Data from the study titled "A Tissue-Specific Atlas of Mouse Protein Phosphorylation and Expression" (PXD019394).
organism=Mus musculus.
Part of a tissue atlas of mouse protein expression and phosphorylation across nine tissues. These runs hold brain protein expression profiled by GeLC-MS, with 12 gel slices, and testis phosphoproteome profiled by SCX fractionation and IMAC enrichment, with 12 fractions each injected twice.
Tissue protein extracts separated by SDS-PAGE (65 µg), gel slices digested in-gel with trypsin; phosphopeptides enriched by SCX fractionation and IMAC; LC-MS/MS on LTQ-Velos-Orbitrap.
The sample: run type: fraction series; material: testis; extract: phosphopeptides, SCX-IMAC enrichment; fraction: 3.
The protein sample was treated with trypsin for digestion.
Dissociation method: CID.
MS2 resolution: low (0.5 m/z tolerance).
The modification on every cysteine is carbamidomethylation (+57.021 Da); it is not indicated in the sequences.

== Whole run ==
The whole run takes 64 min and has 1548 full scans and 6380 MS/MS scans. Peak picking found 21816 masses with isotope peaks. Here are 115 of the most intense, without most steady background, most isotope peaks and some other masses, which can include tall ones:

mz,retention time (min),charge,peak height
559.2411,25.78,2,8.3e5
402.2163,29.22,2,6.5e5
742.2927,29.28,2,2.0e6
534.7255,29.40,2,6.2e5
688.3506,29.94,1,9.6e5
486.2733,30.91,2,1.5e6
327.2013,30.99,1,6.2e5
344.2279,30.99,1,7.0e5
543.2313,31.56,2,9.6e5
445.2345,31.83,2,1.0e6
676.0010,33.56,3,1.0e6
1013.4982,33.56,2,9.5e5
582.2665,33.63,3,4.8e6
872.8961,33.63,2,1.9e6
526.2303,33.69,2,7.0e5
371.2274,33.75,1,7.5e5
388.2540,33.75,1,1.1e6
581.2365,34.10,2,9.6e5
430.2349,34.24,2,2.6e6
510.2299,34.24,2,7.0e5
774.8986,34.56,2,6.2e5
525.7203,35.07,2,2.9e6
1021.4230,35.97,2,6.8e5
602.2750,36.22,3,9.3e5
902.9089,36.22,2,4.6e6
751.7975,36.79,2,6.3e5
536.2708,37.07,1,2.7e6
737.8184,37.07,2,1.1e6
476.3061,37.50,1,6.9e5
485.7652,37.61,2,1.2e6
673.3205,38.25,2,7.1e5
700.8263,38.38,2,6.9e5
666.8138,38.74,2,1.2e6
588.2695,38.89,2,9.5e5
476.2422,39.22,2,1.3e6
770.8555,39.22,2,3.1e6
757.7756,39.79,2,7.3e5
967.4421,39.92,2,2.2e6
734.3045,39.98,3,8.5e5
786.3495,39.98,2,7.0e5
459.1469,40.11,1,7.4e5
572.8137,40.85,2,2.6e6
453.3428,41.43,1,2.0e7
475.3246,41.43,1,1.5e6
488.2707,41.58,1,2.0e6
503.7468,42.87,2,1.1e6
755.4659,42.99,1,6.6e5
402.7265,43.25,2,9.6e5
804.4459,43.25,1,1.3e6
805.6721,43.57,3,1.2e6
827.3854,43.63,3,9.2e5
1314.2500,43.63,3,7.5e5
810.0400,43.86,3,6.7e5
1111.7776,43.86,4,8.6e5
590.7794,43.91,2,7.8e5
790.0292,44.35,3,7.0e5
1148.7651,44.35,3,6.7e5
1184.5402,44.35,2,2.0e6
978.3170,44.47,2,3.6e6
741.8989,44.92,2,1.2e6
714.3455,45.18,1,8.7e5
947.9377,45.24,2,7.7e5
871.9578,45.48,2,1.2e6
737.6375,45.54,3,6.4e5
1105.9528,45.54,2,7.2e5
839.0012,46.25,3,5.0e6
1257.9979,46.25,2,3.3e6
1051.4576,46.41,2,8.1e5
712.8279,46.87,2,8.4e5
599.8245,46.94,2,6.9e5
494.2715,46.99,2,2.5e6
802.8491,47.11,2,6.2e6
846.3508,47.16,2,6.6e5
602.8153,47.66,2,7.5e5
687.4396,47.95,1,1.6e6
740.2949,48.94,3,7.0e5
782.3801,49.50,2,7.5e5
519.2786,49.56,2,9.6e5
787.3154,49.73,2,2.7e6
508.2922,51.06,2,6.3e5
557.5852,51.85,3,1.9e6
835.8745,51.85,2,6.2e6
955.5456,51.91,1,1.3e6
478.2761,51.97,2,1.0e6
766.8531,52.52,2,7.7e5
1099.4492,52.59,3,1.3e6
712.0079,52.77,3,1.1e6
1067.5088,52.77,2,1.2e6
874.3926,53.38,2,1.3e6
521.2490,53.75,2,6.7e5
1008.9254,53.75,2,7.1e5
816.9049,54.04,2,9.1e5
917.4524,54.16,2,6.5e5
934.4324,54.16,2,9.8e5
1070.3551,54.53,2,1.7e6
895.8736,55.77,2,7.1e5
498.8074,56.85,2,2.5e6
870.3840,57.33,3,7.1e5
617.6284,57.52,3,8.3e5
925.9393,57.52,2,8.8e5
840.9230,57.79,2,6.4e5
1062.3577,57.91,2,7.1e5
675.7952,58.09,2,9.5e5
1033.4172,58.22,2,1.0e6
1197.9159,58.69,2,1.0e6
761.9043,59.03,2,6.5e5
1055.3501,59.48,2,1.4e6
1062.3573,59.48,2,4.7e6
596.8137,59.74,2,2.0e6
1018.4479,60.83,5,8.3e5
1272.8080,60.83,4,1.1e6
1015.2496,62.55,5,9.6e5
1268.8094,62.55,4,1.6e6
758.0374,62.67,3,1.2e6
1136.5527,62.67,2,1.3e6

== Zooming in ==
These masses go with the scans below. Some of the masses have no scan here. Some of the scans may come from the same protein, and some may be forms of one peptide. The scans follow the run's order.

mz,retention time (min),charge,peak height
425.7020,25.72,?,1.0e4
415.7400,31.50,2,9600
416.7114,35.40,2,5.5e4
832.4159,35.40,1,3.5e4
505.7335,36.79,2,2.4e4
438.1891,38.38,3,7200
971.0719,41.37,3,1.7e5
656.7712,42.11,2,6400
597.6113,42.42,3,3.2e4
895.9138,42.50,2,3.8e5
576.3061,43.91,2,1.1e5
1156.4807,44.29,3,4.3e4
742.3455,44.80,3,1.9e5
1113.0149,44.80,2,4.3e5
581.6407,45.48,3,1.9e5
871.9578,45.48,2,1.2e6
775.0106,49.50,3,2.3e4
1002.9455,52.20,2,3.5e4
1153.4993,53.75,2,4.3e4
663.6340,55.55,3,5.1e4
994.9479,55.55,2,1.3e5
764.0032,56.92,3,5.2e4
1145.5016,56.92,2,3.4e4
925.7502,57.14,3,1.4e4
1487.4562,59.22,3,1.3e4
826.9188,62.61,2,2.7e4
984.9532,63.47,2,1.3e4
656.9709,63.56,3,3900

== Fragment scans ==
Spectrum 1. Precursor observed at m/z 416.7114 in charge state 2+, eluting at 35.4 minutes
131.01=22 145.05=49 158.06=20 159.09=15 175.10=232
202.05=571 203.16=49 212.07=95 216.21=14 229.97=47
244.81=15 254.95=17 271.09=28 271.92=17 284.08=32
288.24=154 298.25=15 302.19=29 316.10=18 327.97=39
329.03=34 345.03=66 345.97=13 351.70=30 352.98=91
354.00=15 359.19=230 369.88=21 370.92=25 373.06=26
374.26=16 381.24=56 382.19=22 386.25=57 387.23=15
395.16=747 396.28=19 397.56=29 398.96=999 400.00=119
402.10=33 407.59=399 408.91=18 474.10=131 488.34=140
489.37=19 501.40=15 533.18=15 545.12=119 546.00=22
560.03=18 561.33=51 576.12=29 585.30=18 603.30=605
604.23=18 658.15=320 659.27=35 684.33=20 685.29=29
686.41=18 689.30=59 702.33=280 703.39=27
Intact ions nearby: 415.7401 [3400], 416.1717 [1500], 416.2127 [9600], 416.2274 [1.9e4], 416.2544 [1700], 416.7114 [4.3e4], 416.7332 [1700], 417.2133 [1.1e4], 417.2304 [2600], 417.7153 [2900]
Ranking: {"(carb)-SVDEALR": "good, 90%"}
Assignments:
175.10: y(1)
288.24: y(2)
359.19: y(3)
488.34: y(4)
603.30: y(5)
302.19: y(5)++
702.33: y(6)
351.70: y(6)++
131.01: b(1)
229.97: b(2)
345.03: b(3)
474.10: b(4)
545.12: b(5)
658.15: b(6)
271.09: y(2)-NH3
685.29: y(6)-NH3
212.07: b(2)-H2O
202.05: a(2)
407.59: prec-H2O++
489.37: y(4) isotope
546.00: b(5) isotope
604.23: y(5) isotope
659.27: b(6) isotope
703.39: y(6) isotope

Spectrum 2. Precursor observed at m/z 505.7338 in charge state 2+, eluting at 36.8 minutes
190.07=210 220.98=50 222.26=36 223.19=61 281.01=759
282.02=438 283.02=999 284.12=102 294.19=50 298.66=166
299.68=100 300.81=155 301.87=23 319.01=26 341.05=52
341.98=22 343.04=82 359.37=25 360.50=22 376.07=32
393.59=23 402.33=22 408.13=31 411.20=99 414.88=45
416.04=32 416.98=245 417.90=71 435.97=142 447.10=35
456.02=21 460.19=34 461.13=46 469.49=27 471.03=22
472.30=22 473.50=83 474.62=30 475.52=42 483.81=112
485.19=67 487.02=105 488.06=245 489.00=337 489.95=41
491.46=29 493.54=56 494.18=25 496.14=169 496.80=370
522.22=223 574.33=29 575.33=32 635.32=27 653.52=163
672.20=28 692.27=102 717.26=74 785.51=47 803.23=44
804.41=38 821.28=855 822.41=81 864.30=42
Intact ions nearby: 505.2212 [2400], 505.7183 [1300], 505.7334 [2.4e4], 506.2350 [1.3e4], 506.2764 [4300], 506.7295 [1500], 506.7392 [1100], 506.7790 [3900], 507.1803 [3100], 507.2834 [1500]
Ranking: {"(ac)-M(ox)EGINNFK": "firm, 99%"}
Assignments:
294.19: y(2)
408.13: y(3)
522.22: y(4)
635.32: y(5)
692.27: y(6)
821.28: y(7)
411.20: y(7)++
190.07: b(1)
319.01: b(2)
376.07: b(3)
489.00: b(4)
717.26: b(6)
864.30: b(7)
471.03: b(4)-H2O
496.80: prec-H2O++
489.95: b(4) isotope
822.41: y(7) isotope

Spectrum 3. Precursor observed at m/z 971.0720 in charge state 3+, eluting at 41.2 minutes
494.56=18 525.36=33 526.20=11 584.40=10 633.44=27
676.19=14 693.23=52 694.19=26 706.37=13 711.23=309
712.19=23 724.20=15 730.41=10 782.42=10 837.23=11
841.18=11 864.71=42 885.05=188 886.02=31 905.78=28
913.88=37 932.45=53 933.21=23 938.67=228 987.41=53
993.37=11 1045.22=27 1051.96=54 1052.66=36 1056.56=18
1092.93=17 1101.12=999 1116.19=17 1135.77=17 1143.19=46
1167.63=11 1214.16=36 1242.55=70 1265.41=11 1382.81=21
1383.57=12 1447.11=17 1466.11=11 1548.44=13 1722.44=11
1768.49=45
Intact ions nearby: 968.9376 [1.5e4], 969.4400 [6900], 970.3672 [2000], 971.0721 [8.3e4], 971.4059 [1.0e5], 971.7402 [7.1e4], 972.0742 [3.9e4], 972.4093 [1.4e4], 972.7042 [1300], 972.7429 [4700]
Ranking: {"LGEQGPEPGPT(ph)PPQT(ph)PT(ph)PPST(ph)PPLAK": "fair, 70%", "LGEQGPEPGPT(ph)PPQT(ph)PT(ph)PPS(ph)TPPLAK": "speculative, 5%"}
The doubt is over which residue is modified.
Assignments, assuming the first:
525.36: y(5)
987.41: y(9)
633.44: y(11)++
1768.49: y(15)
885.05: y(15)++
1052.66: y(18)++
1101.12: y(19)++
1214.16: y(21)++
711.23: b(7)
1143.19: b(11)
1051.96: y(19)-H3PO4++
693.23: b(7)-H2O
1045.22: b(11)-H3PO4
913.88: b(17)-H3PO4++
938.67: prec-H3PO4+++
526.20: y(5) isotope
712.19: b(7) isotope

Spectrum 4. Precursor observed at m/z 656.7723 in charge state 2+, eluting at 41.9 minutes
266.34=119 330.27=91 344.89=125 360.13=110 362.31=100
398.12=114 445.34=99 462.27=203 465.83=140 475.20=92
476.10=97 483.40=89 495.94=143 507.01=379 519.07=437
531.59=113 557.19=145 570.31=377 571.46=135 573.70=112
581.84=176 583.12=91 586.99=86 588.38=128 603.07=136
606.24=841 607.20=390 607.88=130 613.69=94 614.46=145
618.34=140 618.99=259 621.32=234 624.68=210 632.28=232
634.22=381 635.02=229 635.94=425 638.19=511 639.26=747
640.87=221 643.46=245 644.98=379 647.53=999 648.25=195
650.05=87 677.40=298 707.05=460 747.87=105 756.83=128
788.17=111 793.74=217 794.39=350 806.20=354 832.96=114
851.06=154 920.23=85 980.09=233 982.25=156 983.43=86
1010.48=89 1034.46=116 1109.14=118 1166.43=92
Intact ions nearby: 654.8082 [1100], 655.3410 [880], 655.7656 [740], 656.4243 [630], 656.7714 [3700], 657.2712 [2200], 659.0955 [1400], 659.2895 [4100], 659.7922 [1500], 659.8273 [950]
Ranking: {"(ac)-MEGFEASGEEGK": "firm, 99%"}
Assignments:
462.27: y(4)
519.07: y(5)
606.24: y(6)
806.20: y(8)
1010.48: y(10)
570.31: y(11)++
360.13: b(3)
507.01: b(4)
635.94: b(5)
707.05: b(6)
794.39: b(7)
851.06: b(8)
980.09: b(9)
1109.14: b(10)
1166.43: b(11)
788.17: y(8)-H2O
647.53: prec-H2O++
607.20: y(6) isotope

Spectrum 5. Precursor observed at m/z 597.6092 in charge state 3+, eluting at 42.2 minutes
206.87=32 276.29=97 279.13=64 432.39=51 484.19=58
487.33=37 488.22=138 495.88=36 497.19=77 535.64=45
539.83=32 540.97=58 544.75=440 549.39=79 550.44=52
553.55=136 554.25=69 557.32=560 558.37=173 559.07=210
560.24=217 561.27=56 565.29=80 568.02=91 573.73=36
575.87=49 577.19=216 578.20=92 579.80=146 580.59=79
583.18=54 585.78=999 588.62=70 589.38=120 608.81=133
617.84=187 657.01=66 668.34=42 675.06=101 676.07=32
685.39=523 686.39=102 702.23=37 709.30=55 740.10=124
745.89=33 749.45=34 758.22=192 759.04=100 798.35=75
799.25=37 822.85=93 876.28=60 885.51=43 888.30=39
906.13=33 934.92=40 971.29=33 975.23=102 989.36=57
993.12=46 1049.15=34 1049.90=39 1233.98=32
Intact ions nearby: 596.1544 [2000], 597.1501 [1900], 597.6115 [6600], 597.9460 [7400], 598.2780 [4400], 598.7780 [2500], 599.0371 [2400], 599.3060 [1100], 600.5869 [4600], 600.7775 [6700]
Ranking: {"FSSS(ph)SVSGSSLQPALEK": "speculative, 35%", "FS(ph)SSSVSGSSLQPALEK": "speculative, 25%", "FSS(ph)SSVSGSSLQPALEK": "speculative, 25%", "FSSSS(ph)VSGSSLQPALEK": "speculative, 10%"}
The doubt is over which residue is modified.
Assignments, assuming the first:
276.29: y(2)
557.32: y(5)
279.13: y(5)++
685.39: y(6)
798.35: y(7)
885.51: y(8)
559.07: y(11)++
675.06: b(6)
906.13: b(9)
497.19: b(10)++
553.55: b(11)++
617.84: b(12)++
758.22: b(15)++
668.34: y(6)-NH3
577.19: b(6)-H3PO4
888.30: b(9)-H2O
488.22: b(10)-H2O++
544.75: b(11)-H2O++
709.30: b(15)-H3PO4++
749.45: b(15)-H2O++
608.81: y(12)++ or b(12)-H2O++
822.85: b(16)++ or y(16)++
565.29: prec-H3PO4+++
558.37: y(5) isotope
578.20: b(6)-H3PO4 isotope
676.07: b(6) isotope
686.39: y(6) isotope
799.25: y(7) isotope

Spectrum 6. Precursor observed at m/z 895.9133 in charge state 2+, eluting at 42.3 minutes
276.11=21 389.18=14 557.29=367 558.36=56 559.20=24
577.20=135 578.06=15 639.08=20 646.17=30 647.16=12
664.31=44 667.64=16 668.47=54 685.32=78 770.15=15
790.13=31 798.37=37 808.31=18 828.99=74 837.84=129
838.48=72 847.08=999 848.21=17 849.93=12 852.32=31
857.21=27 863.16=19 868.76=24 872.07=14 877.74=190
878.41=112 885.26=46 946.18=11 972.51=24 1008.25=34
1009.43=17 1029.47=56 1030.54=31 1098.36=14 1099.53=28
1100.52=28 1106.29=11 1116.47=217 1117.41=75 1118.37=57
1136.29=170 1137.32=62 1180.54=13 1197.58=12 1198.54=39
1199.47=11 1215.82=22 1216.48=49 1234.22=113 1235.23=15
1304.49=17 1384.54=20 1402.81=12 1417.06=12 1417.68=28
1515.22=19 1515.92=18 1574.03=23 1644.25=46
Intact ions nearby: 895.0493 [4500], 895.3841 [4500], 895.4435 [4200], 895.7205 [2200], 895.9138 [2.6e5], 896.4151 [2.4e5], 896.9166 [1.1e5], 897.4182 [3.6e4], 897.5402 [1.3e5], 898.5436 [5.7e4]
Ranking: {"FS(ph)SSSVSGSSLQPALEK": "tentative, 50%", "FSS(ph)SSVSGSSLQPALEK": "speculative, 35%", "FSSS(ph)SVSGSSLQPALEK": "speculative, 10%", "FSSSS(ph)VSGSSLQPALEK": "speculative, 5%"}
The doubt is over which residue is modified.
Assignments, assuming the first:
276.11: y(2)
389.18: y(3)
557.29: y(5)
685.32: y(6)
798.37: y(7)
972.51: y(9)
1029.47: y(10)
1116.47: y(11)
1234.22: b(12)
1099.53: y(11)-NH3
1197.58: y(12)-H2O
1198.54: y(12)-NH3
577.20: b(6)-H3PO4
664.31: b(7)-H3PO4
808.31: b(9)-H3PO4
1008.25: b(11)-H3PO4
1136.29: b(12)-H3PO4
1216.48: b(12)-H2O
1304.49: b(14)-H3PO4
1417.68: b(15)-H3PO4
847.08: prec-H3PO4++
558.36: y(5) isotope
578.06: b(6)-H3PO4 isotope
1009.43: b(11)-H3PO4 isotope
1030.54: y(10) isotope
1117.41: y(11) isotope
1137.32: b(12)-H3PO4 isotope
1199.47: y(12)-NH3 isotope
1235.23: b(12) isotope

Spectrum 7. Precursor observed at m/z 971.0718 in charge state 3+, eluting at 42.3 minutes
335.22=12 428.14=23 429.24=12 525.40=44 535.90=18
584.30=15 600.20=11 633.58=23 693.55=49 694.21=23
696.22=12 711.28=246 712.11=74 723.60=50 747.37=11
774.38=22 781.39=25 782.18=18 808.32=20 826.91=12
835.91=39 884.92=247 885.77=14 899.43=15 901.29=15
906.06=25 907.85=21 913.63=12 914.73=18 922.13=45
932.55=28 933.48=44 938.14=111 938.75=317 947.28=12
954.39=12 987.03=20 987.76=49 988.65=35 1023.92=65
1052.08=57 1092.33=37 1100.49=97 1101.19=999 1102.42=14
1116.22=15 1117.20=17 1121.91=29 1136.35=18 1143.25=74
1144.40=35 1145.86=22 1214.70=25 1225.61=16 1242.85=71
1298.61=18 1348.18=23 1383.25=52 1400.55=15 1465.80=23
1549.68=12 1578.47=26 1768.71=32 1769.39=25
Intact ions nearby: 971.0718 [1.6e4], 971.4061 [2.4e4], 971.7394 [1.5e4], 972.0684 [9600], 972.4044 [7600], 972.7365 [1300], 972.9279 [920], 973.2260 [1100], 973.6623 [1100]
Ranking: {"LGEQGPEPGPT(ph)PPQT(ph)PT(ph)PPST(ph)PPLAK": "tentative, 50%", "LGEQGPEPGPT(ph)PPQT(ph)PT(ph)PPS(ph)TPPLAK": "speculative, 30%", "LGEQGPEPGPT(ph)PPQT(ph)PTPPS(ph)T(ph)PPLAK": "speculative, 5%"}
The doubt is over which residue is modified.
Assignments, assuming the first:
525.40: y(5)
1768.71: y(15)
884.92: y(15)++
1023.92: y(17)++
1101.19: y(19)++
711.28: b(7)
1143.25: b(11)
1465.80: b(14)
1383.25: b(25)++
835.91: y(15)-H3PO4++
1052.08: y(19)-H3PO4++
694.21: b(7)-NH3
938.75: prec-H3PO4+++
712.11: b(7) isotope
1144.40: b(11) isotope

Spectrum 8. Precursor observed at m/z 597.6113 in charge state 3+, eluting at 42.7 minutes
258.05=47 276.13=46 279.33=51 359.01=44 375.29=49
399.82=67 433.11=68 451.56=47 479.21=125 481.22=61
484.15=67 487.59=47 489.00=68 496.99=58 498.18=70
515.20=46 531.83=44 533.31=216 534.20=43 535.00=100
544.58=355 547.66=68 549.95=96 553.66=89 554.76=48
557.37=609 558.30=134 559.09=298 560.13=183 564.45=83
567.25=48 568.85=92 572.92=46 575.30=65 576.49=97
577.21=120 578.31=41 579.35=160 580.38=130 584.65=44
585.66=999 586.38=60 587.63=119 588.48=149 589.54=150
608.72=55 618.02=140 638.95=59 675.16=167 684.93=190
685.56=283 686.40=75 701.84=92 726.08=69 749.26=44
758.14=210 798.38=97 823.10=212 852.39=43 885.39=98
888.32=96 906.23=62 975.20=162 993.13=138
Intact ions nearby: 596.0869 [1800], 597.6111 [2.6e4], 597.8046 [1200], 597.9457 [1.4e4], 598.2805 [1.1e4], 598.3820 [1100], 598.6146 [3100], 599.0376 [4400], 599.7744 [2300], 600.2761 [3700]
Ranking: {"FSSS(ph)SVSGSSLQPALEK": "speculative, 30%", "FS(ph)SSSVSGSSLQPALEK": "speculative, 30%", "FSS(ph)SSVSGSSLQPALEK": "speculative, 20%", "FSSSS(ph)VSGSSLQPALEK": "speculative, 10%"}
The doubt is over which residue is modified.
Assignments, assuming the first:
276.13: y(2)
557.37: y(5)
685.56: y(6)
798.38: y(7)
885.39: y(8)
515.20: y(10)++
489.00: b(4)
675.16: b(6)
906.23: b(9)
993.13: b(10)
553.66: b(11)++
618.02: b(12)++
701.84: b(14)++
758.14: b(15)++
258.05: y(2)-H2O
549.95: y(11)-H2O++
577.21: b(6)-H3PO4
888.32: b(9)-H2O
544.58: b(11)-H2O++
568.85: b(12)-H3PO4++
559.09: y(11)++ or b(5)-NH3
558.30: y(5) isotope
578.31: b(6)-H3PO4 isotope

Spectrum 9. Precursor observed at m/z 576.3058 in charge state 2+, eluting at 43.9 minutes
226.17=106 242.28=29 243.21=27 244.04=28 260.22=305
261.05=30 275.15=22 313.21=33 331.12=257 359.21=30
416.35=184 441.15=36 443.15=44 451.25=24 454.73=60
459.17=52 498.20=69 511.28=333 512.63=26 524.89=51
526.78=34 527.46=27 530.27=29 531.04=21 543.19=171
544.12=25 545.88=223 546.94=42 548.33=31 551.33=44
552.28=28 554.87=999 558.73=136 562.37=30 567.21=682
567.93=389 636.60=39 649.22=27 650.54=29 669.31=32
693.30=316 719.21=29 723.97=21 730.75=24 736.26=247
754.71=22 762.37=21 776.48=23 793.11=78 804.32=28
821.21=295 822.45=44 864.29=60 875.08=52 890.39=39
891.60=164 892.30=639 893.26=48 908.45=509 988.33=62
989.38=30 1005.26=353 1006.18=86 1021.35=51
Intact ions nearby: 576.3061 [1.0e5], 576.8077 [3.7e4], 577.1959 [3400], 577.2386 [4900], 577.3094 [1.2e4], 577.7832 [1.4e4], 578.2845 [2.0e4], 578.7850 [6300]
Ranking: {"(carb)-SLSQNYGVLK": "good, 90%"}
Assignments:
260.22: y(2)
359.21: y(3)
416.35: y(4)
693.30: y(6)
821.21: y(7)
908.45: y(8)
511.28: y(9)++
244.04: b(2)
331.12: b(3)
459.17: b(4)
736.26: b(6)
892.30: b(8)
1005.26: b(9)
804.32: y(7)-NH3
890.39: y(8)-H2O
226.17: b(2)-H2O
313.21: b(3)-H2O
441.15: b(4)-H2O
719.21: b(6)-NH3
988.33: b(9)-NH3
567.21: prec-H2O++
893.26: b(8) isotope
989.38: b(9)-NH3 isotope
1006.18: b(9) isotope

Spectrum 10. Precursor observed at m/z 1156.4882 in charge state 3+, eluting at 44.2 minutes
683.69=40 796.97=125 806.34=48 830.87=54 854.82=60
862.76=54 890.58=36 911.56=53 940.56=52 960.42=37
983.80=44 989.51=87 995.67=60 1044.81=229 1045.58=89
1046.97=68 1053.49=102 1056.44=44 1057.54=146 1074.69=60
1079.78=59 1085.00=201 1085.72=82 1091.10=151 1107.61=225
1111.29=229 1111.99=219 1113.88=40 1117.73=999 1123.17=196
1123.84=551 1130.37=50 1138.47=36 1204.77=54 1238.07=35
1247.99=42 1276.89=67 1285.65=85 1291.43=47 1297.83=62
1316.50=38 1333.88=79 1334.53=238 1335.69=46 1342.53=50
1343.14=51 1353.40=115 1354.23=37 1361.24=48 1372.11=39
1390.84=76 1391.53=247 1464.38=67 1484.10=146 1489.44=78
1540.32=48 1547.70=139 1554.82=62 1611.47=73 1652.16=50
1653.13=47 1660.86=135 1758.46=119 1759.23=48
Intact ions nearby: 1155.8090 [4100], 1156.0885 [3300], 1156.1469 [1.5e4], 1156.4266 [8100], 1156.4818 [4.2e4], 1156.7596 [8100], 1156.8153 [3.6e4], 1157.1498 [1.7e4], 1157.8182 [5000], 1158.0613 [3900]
Ranking: {"S(ph)GSGMSVISSSSVDQRLPEEPSS(ph)EDEQQPEK as its M+1 isotope": "speculative, 20%", "SGS(ph)GMSVISSSSVDQRLPEEPSS(ph)EDEQQPEK as its M+1 isotope": "speculative, 20%", "S(ph)GSGMSVISSSSVDQRLPEEPS(ph)SEDEQQPEK as its M+1 isotope": "speculative, 15%", "SGS(ph)GMSVISSSSVDQRLPEEPS(ph)SEDEQQPEK as its M+1 isotope": "speculative, 15%"}
The doubt is over which residue is modified.
Assignments, assuming the first:
1353.40: y(11)
989.51: y(16)++
1053.49: y(17)++
1334.53: y(23)++
1361.24: b(14)
1489.44: b(15)
1758.46: b(17)
1057.54: b(20)++
1660.86: b(30)++
1464.38: y(12)-H2O
940.56: y(16)-H3PO4++
1285.65: y(23)-H3PO4++
830.87: b(17)-H3PO4++
1044.81: y(17)-NH3++ or y(17)-H2O++
1111.29: y(18)++ or y(19)-H3PO4++
1123.84: prec-H3PO4+++
1354.23: y(11) isotope

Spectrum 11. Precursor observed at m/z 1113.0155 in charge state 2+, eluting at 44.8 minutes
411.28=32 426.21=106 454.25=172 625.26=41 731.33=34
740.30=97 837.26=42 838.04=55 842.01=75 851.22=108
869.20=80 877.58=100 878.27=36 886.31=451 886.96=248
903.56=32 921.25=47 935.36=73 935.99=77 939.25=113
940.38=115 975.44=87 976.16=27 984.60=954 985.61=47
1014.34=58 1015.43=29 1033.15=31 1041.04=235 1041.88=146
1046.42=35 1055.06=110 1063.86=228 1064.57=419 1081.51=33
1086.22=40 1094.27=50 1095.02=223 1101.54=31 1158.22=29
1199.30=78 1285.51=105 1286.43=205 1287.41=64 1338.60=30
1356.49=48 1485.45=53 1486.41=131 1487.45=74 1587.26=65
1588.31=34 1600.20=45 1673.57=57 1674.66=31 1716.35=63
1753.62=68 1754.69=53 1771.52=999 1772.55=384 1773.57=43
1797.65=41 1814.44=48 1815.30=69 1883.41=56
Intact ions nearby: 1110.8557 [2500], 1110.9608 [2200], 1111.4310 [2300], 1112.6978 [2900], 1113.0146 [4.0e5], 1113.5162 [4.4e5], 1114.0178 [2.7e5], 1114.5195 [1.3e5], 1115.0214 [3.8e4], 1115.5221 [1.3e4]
Ranking: {"SGLPVPSTSISSATAEDDVS(ph)PK": "firm, 99%"}
Assignments:
411.28: y(3)
625.26: y(5)
740.30: y(6)
869.20: y(7)
940.38: y(8)
1199.30: y(11)
1286.43: y(12)
1486.41: y(14)
1771.52: y(17)
886.31: y(17)++
984.60: y(19)++
454.25: b(5)
939.25: b(10)
1285.51: b(14)
1356.49: b(15)
1485.45: b(16)
851.22: y(7)-H2O
1014.34: y(10)-H3PO4
1094.27: y(10)-H2O
1101.54: y(11)-H3PO4
1673.57: y(17)-H3PO4
1753.62: y(17)-H2O
837.26: y(17)-H3PO4++
877.58: y(17)-H2O++
935.36: y(19)-H3PO4++
975.44: y(19)-H2O++
921.25: b(10)-H2O
1338.60: b(15)-H2O
426.21: a(5)
1041.04: y(20)++ or y(9)
1063.86: prec-H3PO4++
1015.43: y(10)-H3PO4 isotope
1287.41: y(12) isotope
1487.45: y(14) isotope
1772.55: y(17) isotope

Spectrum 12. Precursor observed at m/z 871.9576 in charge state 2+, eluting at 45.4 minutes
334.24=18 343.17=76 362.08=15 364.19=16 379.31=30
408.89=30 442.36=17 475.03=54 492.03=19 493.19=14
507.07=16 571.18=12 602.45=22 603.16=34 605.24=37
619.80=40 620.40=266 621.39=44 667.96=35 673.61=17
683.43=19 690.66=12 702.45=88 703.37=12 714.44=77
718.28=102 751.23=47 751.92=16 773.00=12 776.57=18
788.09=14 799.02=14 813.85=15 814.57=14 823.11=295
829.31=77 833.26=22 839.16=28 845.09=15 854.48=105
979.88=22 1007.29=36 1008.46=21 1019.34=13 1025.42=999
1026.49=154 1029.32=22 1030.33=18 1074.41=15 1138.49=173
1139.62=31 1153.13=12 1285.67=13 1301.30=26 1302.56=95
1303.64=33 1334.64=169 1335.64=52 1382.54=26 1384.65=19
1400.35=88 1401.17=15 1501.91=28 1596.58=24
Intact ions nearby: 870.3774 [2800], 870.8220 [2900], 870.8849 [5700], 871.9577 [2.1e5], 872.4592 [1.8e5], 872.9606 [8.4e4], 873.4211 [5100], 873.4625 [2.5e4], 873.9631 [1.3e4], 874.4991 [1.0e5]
Ranking: {"LQS(ph)PVLPVDSANVPVK": "firm, 99%"}
Assignments:
343.17: y(3)
714.44: y(7)
829.31: y(8)
1025.42: y(10)
1138.49: y(11)
1334.64: y(13)
667.96: y(13)++
751.23: y(14)++
408.89: b(3)
605.24: b(5)
718.28: b(6)
1029.32: b(9)
1596.58: b(15)
1007.29: y(10)-H2O
702.45: y(14)-H3PO4++
620.40: b(6)-H3PO4
1302.56: b(13)-H3PO4
1382.54: b(13)-H2O
823.11: prec-H3PO4++
621.39: b(6)-H3PO4 isotope
1026.49: y(10) isotope
1030.33: b(9) isotope
1139.62: y(11) isotope
1303.64: b(13)-H3PO4 isotope
1335.64: y(13) isotope

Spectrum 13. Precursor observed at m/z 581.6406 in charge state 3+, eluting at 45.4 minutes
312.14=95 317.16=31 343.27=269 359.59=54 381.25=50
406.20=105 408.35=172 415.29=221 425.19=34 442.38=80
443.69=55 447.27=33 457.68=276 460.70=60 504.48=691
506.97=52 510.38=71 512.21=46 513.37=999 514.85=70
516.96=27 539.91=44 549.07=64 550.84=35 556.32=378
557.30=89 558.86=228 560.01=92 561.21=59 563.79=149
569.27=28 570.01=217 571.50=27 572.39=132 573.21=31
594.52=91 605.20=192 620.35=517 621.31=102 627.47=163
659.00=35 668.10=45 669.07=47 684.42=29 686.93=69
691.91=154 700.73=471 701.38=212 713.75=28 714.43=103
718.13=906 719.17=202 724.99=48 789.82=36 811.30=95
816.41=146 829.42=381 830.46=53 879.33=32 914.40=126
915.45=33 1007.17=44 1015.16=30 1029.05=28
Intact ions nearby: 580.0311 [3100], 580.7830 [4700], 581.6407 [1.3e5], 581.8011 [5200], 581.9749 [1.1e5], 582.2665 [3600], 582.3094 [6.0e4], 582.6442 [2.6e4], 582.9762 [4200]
Same neutral mass as scan 12, in a different charge state and at about the same time. Recurring here: that scan's b(5), y(3), y(7), y(8) and y(13)++.
Ranking: {"LQS(ph)PVLPVDSANVPVK": "firm, 99%"}
Assignments:
343.27: y(3)
442.38: y(4)
556.32: y(5)
627.47: y(6)
714.43: y(7)
829.42: y(8)
415.29: y(8)++
513.37: y(10)++
570.01: y(11)++
668.10: y(13)++
605.20: b(5)
914.40: b(8)
457.68: b(8)++
558.86: b(10)++
594.52: b(11)++
700.73: b(13)++
406.20: y(8)-H2O++
504.48: y(10)-H2O++
620.35: b(6)-H3PO4
816.41: b(8)-H3PO4
691.91: b(13)-H2O++
408.35: b(7)++ or b(4)-H3PO4
557.30: y(5) isotope
621.31: b(6)-H3PO4 isotope
830.46: y(8) isotope
915.45: b(8) isotope

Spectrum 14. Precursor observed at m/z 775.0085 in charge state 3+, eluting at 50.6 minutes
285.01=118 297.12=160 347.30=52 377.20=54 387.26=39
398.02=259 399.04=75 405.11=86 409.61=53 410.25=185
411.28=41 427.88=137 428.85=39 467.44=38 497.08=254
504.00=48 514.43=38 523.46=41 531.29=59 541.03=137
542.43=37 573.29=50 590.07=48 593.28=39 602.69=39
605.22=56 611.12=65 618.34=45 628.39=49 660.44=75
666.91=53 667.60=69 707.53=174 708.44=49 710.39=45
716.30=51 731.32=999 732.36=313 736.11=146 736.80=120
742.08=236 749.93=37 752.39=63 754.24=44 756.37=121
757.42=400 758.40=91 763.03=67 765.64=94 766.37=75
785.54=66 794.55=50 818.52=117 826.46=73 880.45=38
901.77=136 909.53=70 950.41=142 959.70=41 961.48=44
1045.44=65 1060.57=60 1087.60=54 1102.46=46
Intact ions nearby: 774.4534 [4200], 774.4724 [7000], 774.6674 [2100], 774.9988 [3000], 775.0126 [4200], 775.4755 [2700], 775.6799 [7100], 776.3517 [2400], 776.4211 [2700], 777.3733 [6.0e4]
Ranking: {"QM(ox)NMS(ph)PPPGNAGPVIMSLEEK": "tentative, 45%", "QMNM(ox)S(ph)PPPGNAGPVIMSLEEK": "tentative, 45%"}
The doubt is over which residue is modified.
Assignments, assuming the first:
405.11: y(3)
605.22: y(5)
736.11: y(6)
1045.44: y(9)
1102.46: y(10)
818.52: y(16)++
901.77: y(17)++
590.07: b(5)-H3PO4

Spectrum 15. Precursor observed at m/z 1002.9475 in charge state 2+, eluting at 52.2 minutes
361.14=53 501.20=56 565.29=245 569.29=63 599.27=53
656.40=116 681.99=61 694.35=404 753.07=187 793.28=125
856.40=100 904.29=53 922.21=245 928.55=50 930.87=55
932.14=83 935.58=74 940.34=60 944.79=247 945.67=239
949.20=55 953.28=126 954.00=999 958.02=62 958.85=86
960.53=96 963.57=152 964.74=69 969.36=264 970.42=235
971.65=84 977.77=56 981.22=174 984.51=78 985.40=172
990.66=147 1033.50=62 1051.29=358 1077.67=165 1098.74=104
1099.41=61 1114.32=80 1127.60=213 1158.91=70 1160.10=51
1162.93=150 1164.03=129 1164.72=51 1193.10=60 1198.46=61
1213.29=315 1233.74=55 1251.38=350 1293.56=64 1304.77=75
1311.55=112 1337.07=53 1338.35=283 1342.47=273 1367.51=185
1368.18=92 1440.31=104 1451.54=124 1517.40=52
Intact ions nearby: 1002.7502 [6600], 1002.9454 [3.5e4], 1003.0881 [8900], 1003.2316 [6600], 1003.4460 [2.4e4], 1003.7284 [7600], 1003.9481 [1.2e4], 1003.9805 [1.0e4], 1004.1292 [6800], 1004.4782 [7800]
Ranking: {"AS(ph)LSDLSSLEEVEGM(ox)SVR": "fair, 65%", "ASLS(ph)DLSSLEEVEGM(ox)SVR": "speculative, 30%"}
The doubt is over which residue is modified.
Assignments, assuming the first:
361.14: y(3)
565.29: y(5)
694.35: y(6)
793.28: y(7)
922.21: y(8)
1051.29: y(9)
1251.38: y(11)
1338.35: y(12)
1451.54: y(13)
1311.55: b(12)
1440.31: b(13)
904.29: y(8)-H2O
569.29: b(6)-H3PO4
856.40: b(9)-H3PO4
985.40: b(10)-H3PO4
1114.32: b(11)-H3PO4
1213.29: b(12)-H3PO4
1293.56: b(12)-H2O
1342.47: b(13)-H3PO4
954.00: prec-H3PO4++

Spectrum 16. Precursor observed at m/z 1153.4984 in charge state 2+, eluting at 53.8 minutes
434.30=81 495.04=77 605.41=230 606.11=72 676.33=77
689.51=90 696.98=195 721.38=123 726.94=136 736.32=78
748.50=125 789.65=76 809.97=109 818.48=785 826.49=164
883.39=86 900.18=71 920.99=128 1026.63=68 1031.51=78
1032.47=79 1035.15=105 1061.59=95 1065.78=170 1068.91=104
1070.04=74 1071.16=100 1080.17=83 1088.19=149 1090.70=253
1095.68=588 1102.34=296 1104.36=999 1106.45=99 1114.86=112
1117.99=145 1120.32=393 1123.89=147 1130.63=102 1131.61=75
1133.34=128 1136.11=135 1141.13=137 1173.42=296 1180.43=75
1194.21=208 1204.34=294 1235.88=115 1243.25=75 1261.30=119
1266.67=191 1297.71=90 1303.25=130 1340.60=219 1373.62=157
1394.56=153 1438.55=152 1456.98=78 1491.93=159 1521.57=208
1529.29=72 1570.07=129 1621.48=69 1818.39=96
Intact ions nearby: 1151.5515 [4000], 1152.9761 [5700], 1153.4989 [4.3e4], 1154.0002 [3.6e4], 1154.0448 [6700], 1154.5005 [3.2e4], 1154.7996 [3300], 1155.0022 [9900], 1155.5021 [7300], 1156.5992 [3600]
Ranking: {"(pyro)-QMNM(ox)S(ph)PPPGNAGPVIMSLEEK": "fair, 70%", "(pyro)-QM(ox)NMS(ph)PPPGNAGPVIMSLEEK": "speculative, 15%"}
The doubt is over which residue is modified.
Assignments, assuming the first:
605.41: y(5)
736.32: y(6)
1102.34: y(10)
1173.42: y(11)
721.38: y(14)++
818.48: y(16)++
1032.47: y(19)++
1133.34: b(10)
1204.34: b(11)
1261.30: b(12)
1521.57: y(15)-NH3
1035.15: b(10)-H3PO4
1106.45: b(11)-H3PO4
1243.25: b(12)-H2O
1104.36: prec-H3PO4++

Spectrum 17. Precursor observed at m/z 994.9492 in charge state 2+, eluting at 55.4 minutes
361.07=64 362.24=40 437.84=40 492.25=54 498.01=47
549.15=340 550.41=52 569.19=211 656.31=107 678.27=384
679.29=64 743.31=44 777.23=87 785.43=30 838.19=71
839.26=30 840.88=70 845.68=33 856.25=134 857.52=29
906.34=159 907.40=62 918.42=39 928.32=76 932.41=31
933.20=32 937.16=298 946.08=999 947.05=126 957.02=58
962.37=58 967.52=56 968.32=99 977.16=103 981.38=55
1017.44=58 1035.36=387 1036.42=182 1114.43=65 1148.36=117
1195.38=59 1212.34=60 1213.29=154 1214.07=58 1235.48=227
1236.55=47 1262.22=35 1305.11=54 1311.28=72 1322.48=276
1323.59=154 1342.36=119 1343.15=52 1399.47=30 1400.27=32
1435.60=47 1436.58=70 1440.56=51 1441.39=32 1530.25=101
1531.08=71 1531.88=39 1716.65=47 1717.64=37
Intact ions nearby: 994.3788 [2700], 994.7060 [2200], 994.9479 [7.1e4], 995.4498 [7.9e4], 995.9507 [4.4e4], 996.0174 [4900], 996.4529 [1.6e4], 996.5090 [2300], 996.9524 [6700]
Ranking: {"ASLS(ph)DLSSLEEVEGMSVR": "tentative, 55%", "AS(ph)LSDLSSLEEVEGMSVR": "tentative, 40%"}
The doubt is over which residue is modified.
Assignments, assuming the first:
361.07: y(3)
492.25: y(4)
549.15: y(5)
678.27: y(6)
777.23: y(7)
906.34: y(8)
1035.36: y(9)
1148.36: y(10)
1235.48: y(11)
1322.48: y(12)
1435.60: y(13)
1212.34: b(11)
1440.56: b(13)
1017.44: y(9)-H2O
569.19: b(6)-H3PO4
656.31: b(7)-H3PO4
743.31: b(8)-H3PO4
856.25: b(9)-H3PO4
1114.43: b(11)-H3PO4
1195.38: b(11)-NH3
1399.47: b(14)-H3PO4
1716.65: b(17)-H3PO4
946.08: prec-H3PO4++
679.29: y(6) isotope
907.40: y(8) isotope
1036.42: y(9) isotope
1236.55: y(11) isotope
1323.59: y(12) isotope
1400.27: b(14)-H3PO4 isotope
1441.39: b(13) isotope

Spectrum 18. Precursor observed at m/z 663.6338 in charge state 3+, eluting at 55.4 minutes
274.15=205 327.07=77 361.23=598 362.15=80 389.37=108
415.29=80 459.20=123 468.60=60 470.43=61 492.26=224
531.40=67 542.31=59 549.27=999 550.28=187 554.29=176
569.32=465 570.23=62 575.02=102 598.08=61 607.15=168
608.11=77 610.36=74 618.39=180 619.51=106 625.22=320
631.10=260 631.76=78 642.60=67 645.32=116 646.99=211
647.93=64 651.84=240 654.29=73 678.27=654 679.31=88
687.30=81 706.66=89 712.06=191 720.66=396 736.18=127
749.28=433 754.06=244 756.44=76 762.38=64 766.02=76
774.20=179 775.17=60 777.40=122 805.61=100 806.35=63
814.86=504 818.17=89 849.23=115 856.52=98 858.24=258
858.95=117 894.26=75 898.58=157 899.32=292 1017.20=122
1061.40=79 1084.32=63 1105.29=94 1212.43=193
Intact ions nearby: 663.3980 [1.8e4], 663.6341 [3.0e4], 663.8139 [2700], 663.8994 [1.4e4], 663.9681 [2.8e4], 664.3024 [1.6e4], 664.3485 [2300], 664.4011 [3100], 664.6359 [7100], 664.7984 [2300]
Ranking: {"AS(ph)LSDLSSLEEVEGMSVR": "fair, 70%", "ASLS(ph)DLSSLEEVEGMSVR": "speculative, 25%"}
The doubt is over which residue is modified.
Assignments, assuming the first:
274.15: y(2)
361.23: y(3)
492.26: y(4)
549.27: y(5)
678.27: y(6)
777.40: y(7)
389.37: y(7)++
575.02: y(10)++
618.39: y(11)++
554.29: b(5)
542.31: b(10)++
1212.43: b(11)
720.66: b(13)++
749.28: b(14)++
814.86: b(15)++
569.32: b(6)-H3PO4
736.18: b(7)-H2O
856.52: b(9)-H3PO4
468.60: b(9)-H2O++
766.02: b(15)-H3PO4++
607.15: b(11)++ or b(12)-H3PO4++
631.10: prec-H3PO4+++
362.15: y(3) isotope
550.28: y(5) isotope
570.23: b(6)-H3PO4 isotope
679.31: y(6) isotope

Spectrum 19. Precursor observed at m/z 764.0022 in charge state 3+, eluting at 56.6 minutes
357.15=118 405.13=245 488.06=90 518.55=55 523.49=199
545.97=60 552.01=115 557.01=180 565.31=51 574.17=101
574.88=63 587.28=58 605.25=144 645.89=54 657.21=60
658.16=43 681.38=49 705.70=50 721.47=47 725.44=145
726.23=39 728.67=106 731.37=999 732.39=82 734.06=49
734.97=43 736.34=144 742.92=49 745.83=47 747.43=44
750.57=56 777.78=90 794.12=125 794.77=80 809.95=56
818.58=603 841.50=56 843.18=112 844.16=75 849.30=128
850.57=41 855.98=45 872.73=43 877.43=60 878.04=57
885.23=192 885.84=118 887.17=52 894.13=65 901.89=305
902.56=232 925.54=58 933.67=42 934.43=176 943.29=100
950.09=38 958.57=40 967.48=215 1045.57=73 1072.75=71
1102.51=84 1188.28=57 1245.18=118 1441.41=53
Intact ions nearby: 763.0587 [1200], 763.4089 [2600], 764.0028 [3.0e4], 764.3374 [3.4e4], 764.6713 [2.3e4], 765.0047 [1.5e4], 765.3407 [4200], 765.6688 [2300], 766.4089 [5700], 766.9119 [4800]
Ranking: {"(pyro)-QMNMS(ph)PPPGNAGPVIMSLEEK": "firm, 99%"}
Assignments:
405.13: y(3)
605.25: y(5)
736.34: y(6)
1045.57: y(9)
523.49: y(9)++
1102.51: y(10)
552.01: y(10)++
818.58: y(16)++
901.89: y(17)++
967.48: y(18)++
357.15: b(3)
488.06: b(4)
1188.28: b(11)
1245.18: b(12)
1441.41: b(14)
777.78: b(15)++
843.18: b(16)++
943.29: b(18)++
557.01: b(5)-H3PO4
734.06: b(6)-H2O
574.17: b(12)-H3PO4++
728.67: b(15)-H3PO4++
794.12: b(16)-H3PO4++
934.43: b(18)-H2O++
849.30: y(7) or b(7)
731.37: prec-H3PO4+++

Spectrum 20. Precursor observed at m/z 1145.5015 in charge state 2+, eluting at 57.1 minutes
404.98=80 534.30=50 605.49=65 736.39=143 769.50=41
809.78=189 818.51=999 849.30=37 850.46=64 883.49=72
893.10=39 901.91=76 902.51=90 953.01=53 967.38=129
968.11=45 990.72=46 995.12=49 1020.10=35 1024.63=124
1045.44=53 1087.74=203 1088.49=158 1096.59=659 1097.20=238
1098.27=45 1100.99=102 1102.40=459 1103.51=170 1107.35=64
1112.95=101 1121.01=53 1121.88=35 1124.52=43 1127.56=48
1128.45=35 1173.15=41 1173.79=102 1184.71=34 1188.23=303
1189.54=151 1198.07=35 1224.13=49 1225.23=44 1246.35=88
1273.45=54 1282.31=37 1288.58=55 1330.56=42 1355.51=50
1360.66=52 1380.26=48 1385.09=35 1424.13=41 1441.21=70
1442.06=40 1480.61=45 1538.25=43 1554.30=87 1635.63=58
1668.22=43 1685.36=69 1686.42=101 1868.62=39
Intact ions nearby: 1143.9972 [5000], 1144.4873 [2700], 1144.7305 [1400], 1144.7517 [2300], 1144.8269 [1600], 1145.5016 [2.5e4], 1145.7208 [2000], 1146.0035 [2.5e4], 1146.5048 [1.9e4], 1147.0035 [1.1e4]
Same neutral mass as scan 19, in a different charge state and at about the same time. Recurring here: that scan's b(14), y(3), y(6), y(9), y(10), y(16)++, y(17)++ and y(18)++.
Ranking: {"(pyro)-QMNMS(ph)PPPGNAGPVIMSLEEK": "firm, 99%"}
Assignments:
404.98: y(3)
736.39: y(6)
849.30: y(7)
1045.44: y(9)
1102.40: y(10)
1635.63: y(16)
818.51: y(16)++
901.91: y(17)++
967.38: y(18)++
1024.63: y(19)++
1188.23: b(11)
1441.21: b(14)
1554.30: b(15)
1685.36: b(16)
1868.62: b(18)-NH3
809.78: y(16)-H2O++ or y(16)-NH3++
1096.59: prec-H3PO4++
1103.51: y(10) isotope
1442.06: b(14) isotope

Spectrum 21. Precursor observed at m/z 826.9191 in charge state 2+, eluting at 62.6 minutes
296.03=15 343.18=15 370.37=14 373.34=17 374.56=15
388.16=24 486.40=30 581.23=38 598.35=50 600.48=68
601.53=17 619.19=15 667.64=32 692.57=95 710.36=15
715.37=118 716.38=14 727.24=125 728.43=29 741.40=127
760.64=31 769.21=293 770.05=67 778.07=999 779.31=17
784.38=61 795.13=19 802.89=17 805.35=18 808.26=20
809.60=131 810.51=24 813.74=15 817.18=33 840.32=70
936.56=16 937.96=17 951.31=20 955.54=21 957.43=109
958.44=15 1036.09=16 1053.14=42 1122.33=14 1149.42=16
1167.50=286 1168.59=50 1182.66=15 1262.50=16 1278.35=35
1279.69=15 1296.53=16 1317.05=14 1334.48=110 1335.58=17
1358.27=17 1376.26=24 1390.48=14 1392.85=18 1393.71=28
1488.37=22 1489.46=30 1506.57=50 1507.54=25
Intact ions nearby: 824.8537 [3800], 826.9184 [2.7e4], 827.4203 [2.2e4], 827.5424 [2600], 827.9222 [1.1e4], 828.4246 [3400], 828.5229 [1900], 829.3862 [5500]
Ranking: {"GNFS(ph)PIELDNLLLK": "firm, 99%"}
Assignments:
486.40: y(4)
600.48: y(5)
715.37: y(6)
957.43: y(8)
1334.48: y(11)
667.64: y(11)++
741.40: y(12)++
1053.14: b(9)
1393.71: b(12)
1506.57: b(13)
692.57: y(12)-H3PO4++
388.16: b(4)-H3PO4
598.35: b(6)-H3PO4
727.24: b(7)-H3PO4
840.32: b(8)-H3PO4
955.54: b(9)-H3PO4
1489.46: b(13)-NH3
1167.50: y(10) or b(10)
778.07: prec-H3PO4++
601.53: y(5) isotope
716.38: y(6) isotope
728.43: b(7)-H3PO4 isotope
958.44: y(8) isotope
1335.58: y(11) isotope
1507.54: b(13) isotope

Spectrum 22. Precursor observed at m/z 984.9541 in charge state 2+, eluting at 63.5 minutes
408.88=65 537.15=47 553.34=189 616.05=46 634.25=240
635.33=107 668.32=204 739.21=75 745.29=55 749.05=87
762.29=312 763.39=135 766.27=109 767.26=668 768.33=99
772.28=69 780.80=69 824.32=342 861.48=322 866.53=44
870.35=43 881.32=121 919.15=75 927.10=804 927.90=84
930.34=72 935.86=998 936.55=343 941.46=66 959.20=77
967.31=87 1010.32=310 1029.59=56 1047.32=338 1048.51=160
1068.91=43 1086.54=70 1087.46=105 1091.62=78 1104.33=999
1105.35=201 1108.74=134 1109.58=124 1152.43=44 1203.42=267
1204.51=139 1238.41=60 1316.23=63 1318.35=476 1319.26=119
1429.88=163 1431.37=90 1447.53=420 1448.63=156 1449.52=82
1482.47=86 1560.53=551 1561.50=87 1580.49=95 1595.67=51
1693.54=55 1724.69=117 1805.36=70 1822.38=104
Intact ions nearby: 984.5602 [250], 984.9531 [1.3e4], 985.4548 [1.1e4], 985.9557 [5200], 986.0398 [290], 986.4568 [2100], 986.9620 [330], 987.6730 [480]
Ranking: {"S(ph)AGIIEDVGGEVQNMLEK": "firm, 99%"}
Assignments:
634.25: y(5)
762.29: y(6)
861.48: y(7)
1047.32: y(9)
1104.33: y(10)
1203.42: y(11)
1318.35: y(12)
1447.53: y(13)
1560.53: y(14)
780.80: y(14)++
408.88: b(4)
766.27: b(7)
1580.49: b(15)
1693.54: b(16)
616.05: y(5)-H2O
745.29: y(6)-NH3
1086.54: y(10)-H2O
1087.46: y(10)-NH3
668.32: b(7)-H3PO4
767.26: b(8)-H3PO4
824.32: b(9)-H3PO4
881.32: b(10)-H3PO4
1010.32: b(11)-H3PO4
1431.37: b(14)-H2O
1482.47: b(15)-H3PO4
1595.67: b(16)-H3PO4
1724.69: b(17)-H3PO4
935.86: prec-H3PO4++
635.33: y(5) isotope
763.39: y(6) isotope
768.33: b(8)-H3PO4 isotope
1048.51: y(9) isotope
1105.35: y(10) isotope
1204.51: y(11) isotope
1319.26: y(12) isotope
1448.63: y(13) isotope
1561.50: y(14) isotope

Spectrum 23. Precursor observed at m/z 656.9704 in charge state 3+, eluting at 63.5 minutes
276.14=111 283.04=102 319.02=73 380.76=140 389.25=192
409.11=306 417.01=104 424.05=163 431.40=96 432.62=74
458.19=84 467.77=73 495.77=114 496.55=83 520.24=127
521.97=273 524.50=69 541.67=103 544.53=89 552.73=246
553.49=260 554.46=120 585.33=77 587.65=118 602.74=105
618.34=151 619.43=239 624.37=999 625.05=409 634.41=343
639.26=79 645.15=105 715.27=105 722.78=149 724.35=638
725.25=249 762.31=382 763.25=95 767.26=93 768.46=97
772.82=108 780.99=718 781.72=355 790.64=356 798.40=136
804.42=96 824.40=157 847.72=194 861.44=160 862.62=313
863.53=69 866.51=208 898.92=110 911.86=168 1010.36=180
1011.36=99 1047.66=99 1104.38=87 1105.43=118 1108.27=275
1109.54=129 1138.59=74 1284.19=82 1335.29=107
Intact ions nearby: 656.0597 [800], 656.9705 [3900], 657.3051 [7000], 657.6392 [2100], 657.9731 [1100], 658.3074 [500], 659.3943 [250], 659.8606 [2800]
Same neutral mass as scan 22, in a different charge state and at about the same time. The peaks in common include scan 22's b(4), y(5), y(6), y(7), y(10) and y(14)++.
Ranking: {"S(ph)AGIIEDVGGEVQNMLEK": "firm, 99%"}
Assignments:
276.14: y(2)
389.25: y(3)
520.24: y(4)
634.41: y(5)
762.31: y(6)
861.44: y(7)
431.40: y(7)++
495.77: y(8)++
524.50: y(9)++
1104.38: y(10)
552.73: y(10)++
602.74: y(11)++
724.35: y(13)++
780.99: y(14)++
409.11: b(4)
790.64: b(15)++
911.86: b(17)++
715.27: y(13)-H2O++
767.26: b(8)-H3PO4
824.40: b(9)-H3PO4
1109.54: b(12)-H3PO4
619.43: b(13)-H3PO4++
781.72: b(15)-H2O++
798.40: b(16)-H3PO4++
624.37: prec-H3PO4+++
763.25: y(6) isotope

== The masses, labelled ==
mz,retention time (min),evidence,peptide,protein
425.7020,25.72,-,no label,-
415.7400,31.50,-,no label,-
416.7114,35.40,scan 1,(carb)-SVDEALR,Prdx2 (or a close relative)
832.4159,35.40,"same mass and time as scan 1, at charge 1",(carb)-SVDEALR,Prdx2 (or a close relative)
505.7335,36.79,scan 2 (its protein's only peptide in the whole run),(ac)-M(ox)EGINNFK,Pbk (rests on one peptide)
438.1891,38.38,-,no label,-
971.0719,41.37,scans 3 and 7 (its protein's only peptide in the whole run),LGEQGPEPGPT(ph)PPQT(ph)PT(ph)PPST(ph)PPLAK (uncertain),"Arhgap17, if the peptide is right (rests on one peptide)"
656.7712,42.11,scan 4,(ac)-MEGFEASGEEGK,Kiaa1210
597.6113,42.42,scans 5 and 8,FSSS(ph)SVSGSSLQPALEK (site uncertain),Kiaa1210
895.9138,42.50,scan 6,FS(ph)SSSVSGSSLQPALEK (site uncertain),Kiaa1210
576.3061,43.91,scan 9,(carb)-SLSQNYGVLK,Prdx2
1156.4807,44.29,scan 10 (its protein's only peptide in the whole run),S(ph)GSGMSVISSSSVDQRLPEEPSS(ph)EDEQQPEK as its M+1 isotope (only a guess),"Itsn1, if the peptide is right (rests on one peptide)"
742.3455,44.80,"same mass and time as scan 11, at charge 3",SGLPVPSTSISSATAEDDVS(ph)PK,Kiaa1210
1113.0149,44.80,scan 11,SGLPVPSTSISSATAEDDVS(ph)PK,Kiaa1210
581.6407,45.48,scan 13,LQS(ph)PVLPVDSANVPVK,Kiaa1210
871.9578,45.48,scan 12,LQS(ph)PVLPVDSANVPVK,Kiaa1210
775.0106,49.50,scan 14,QM(ox)NMS(ph)PPPGNAGPVIMSLEEK (site uncertain),Pabpn1
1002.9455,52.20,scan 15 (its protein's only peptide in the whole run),AS(ph)LSDLSSLEEVEGM(ox)SVR (site uncertain),Rnf34 (rests on one peptide)
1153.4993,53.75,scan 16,(pyro)-QMNM(ox)S(ph)PPPGNAGPVIMSLEEK (site uncertain),Pabpn1
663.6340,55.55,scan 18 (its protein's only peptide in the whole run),AS(ph)LSDLSSLEEVEGMSVR (site uncertain),Rnf34 (rests on one peptide)
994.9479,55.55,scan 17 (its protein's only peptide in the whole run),ASLS(ph)DLSSLEEVEGMSVR (site uncertain),Rnf34 (rests on one peptide)
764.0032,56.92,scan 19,(pyro)-QMNMS(ph)PPPGNAGPVIMSLEEK,Pabpn1
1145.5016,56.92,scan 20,(pyro)-QMNMS(ph)PPPGNAGPVIMSLEEK,Pabpn1
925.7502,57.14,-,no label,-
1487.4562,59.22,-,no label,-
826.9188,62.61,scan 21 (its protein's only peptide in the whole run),GNFS(ph)PIELDNLLLK,Arhgap29 (rests on one peptide)
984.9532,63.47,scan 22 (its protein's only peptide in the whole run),S(ph)AGIIEDVGGEVQNMLEK,Sycp3 (rests on one peptide)
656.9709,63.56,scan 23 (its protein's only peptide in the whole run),S(ph)AGIIEDVGGEVQNMLEK,Sycp3 (rests on one peptide)

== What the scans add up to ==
- Scans 1 and 9: 2 peptides of Peroxiredoxin-2 (Prdx2, Q61171). These scans cover residues 110-119 and 151-157 of its 198 residues. 1 of the peptides could also come from a close relative.
- Scans 4, 5, 6, 8, 11, 12 and 13: 4 peptides of Acrosomal protein KIAA1210 (Kiaa1210, E9Q0C6). These scans cover residues 1-12, 45-61, 474-495 and 1374-1389 of its 1637 residues.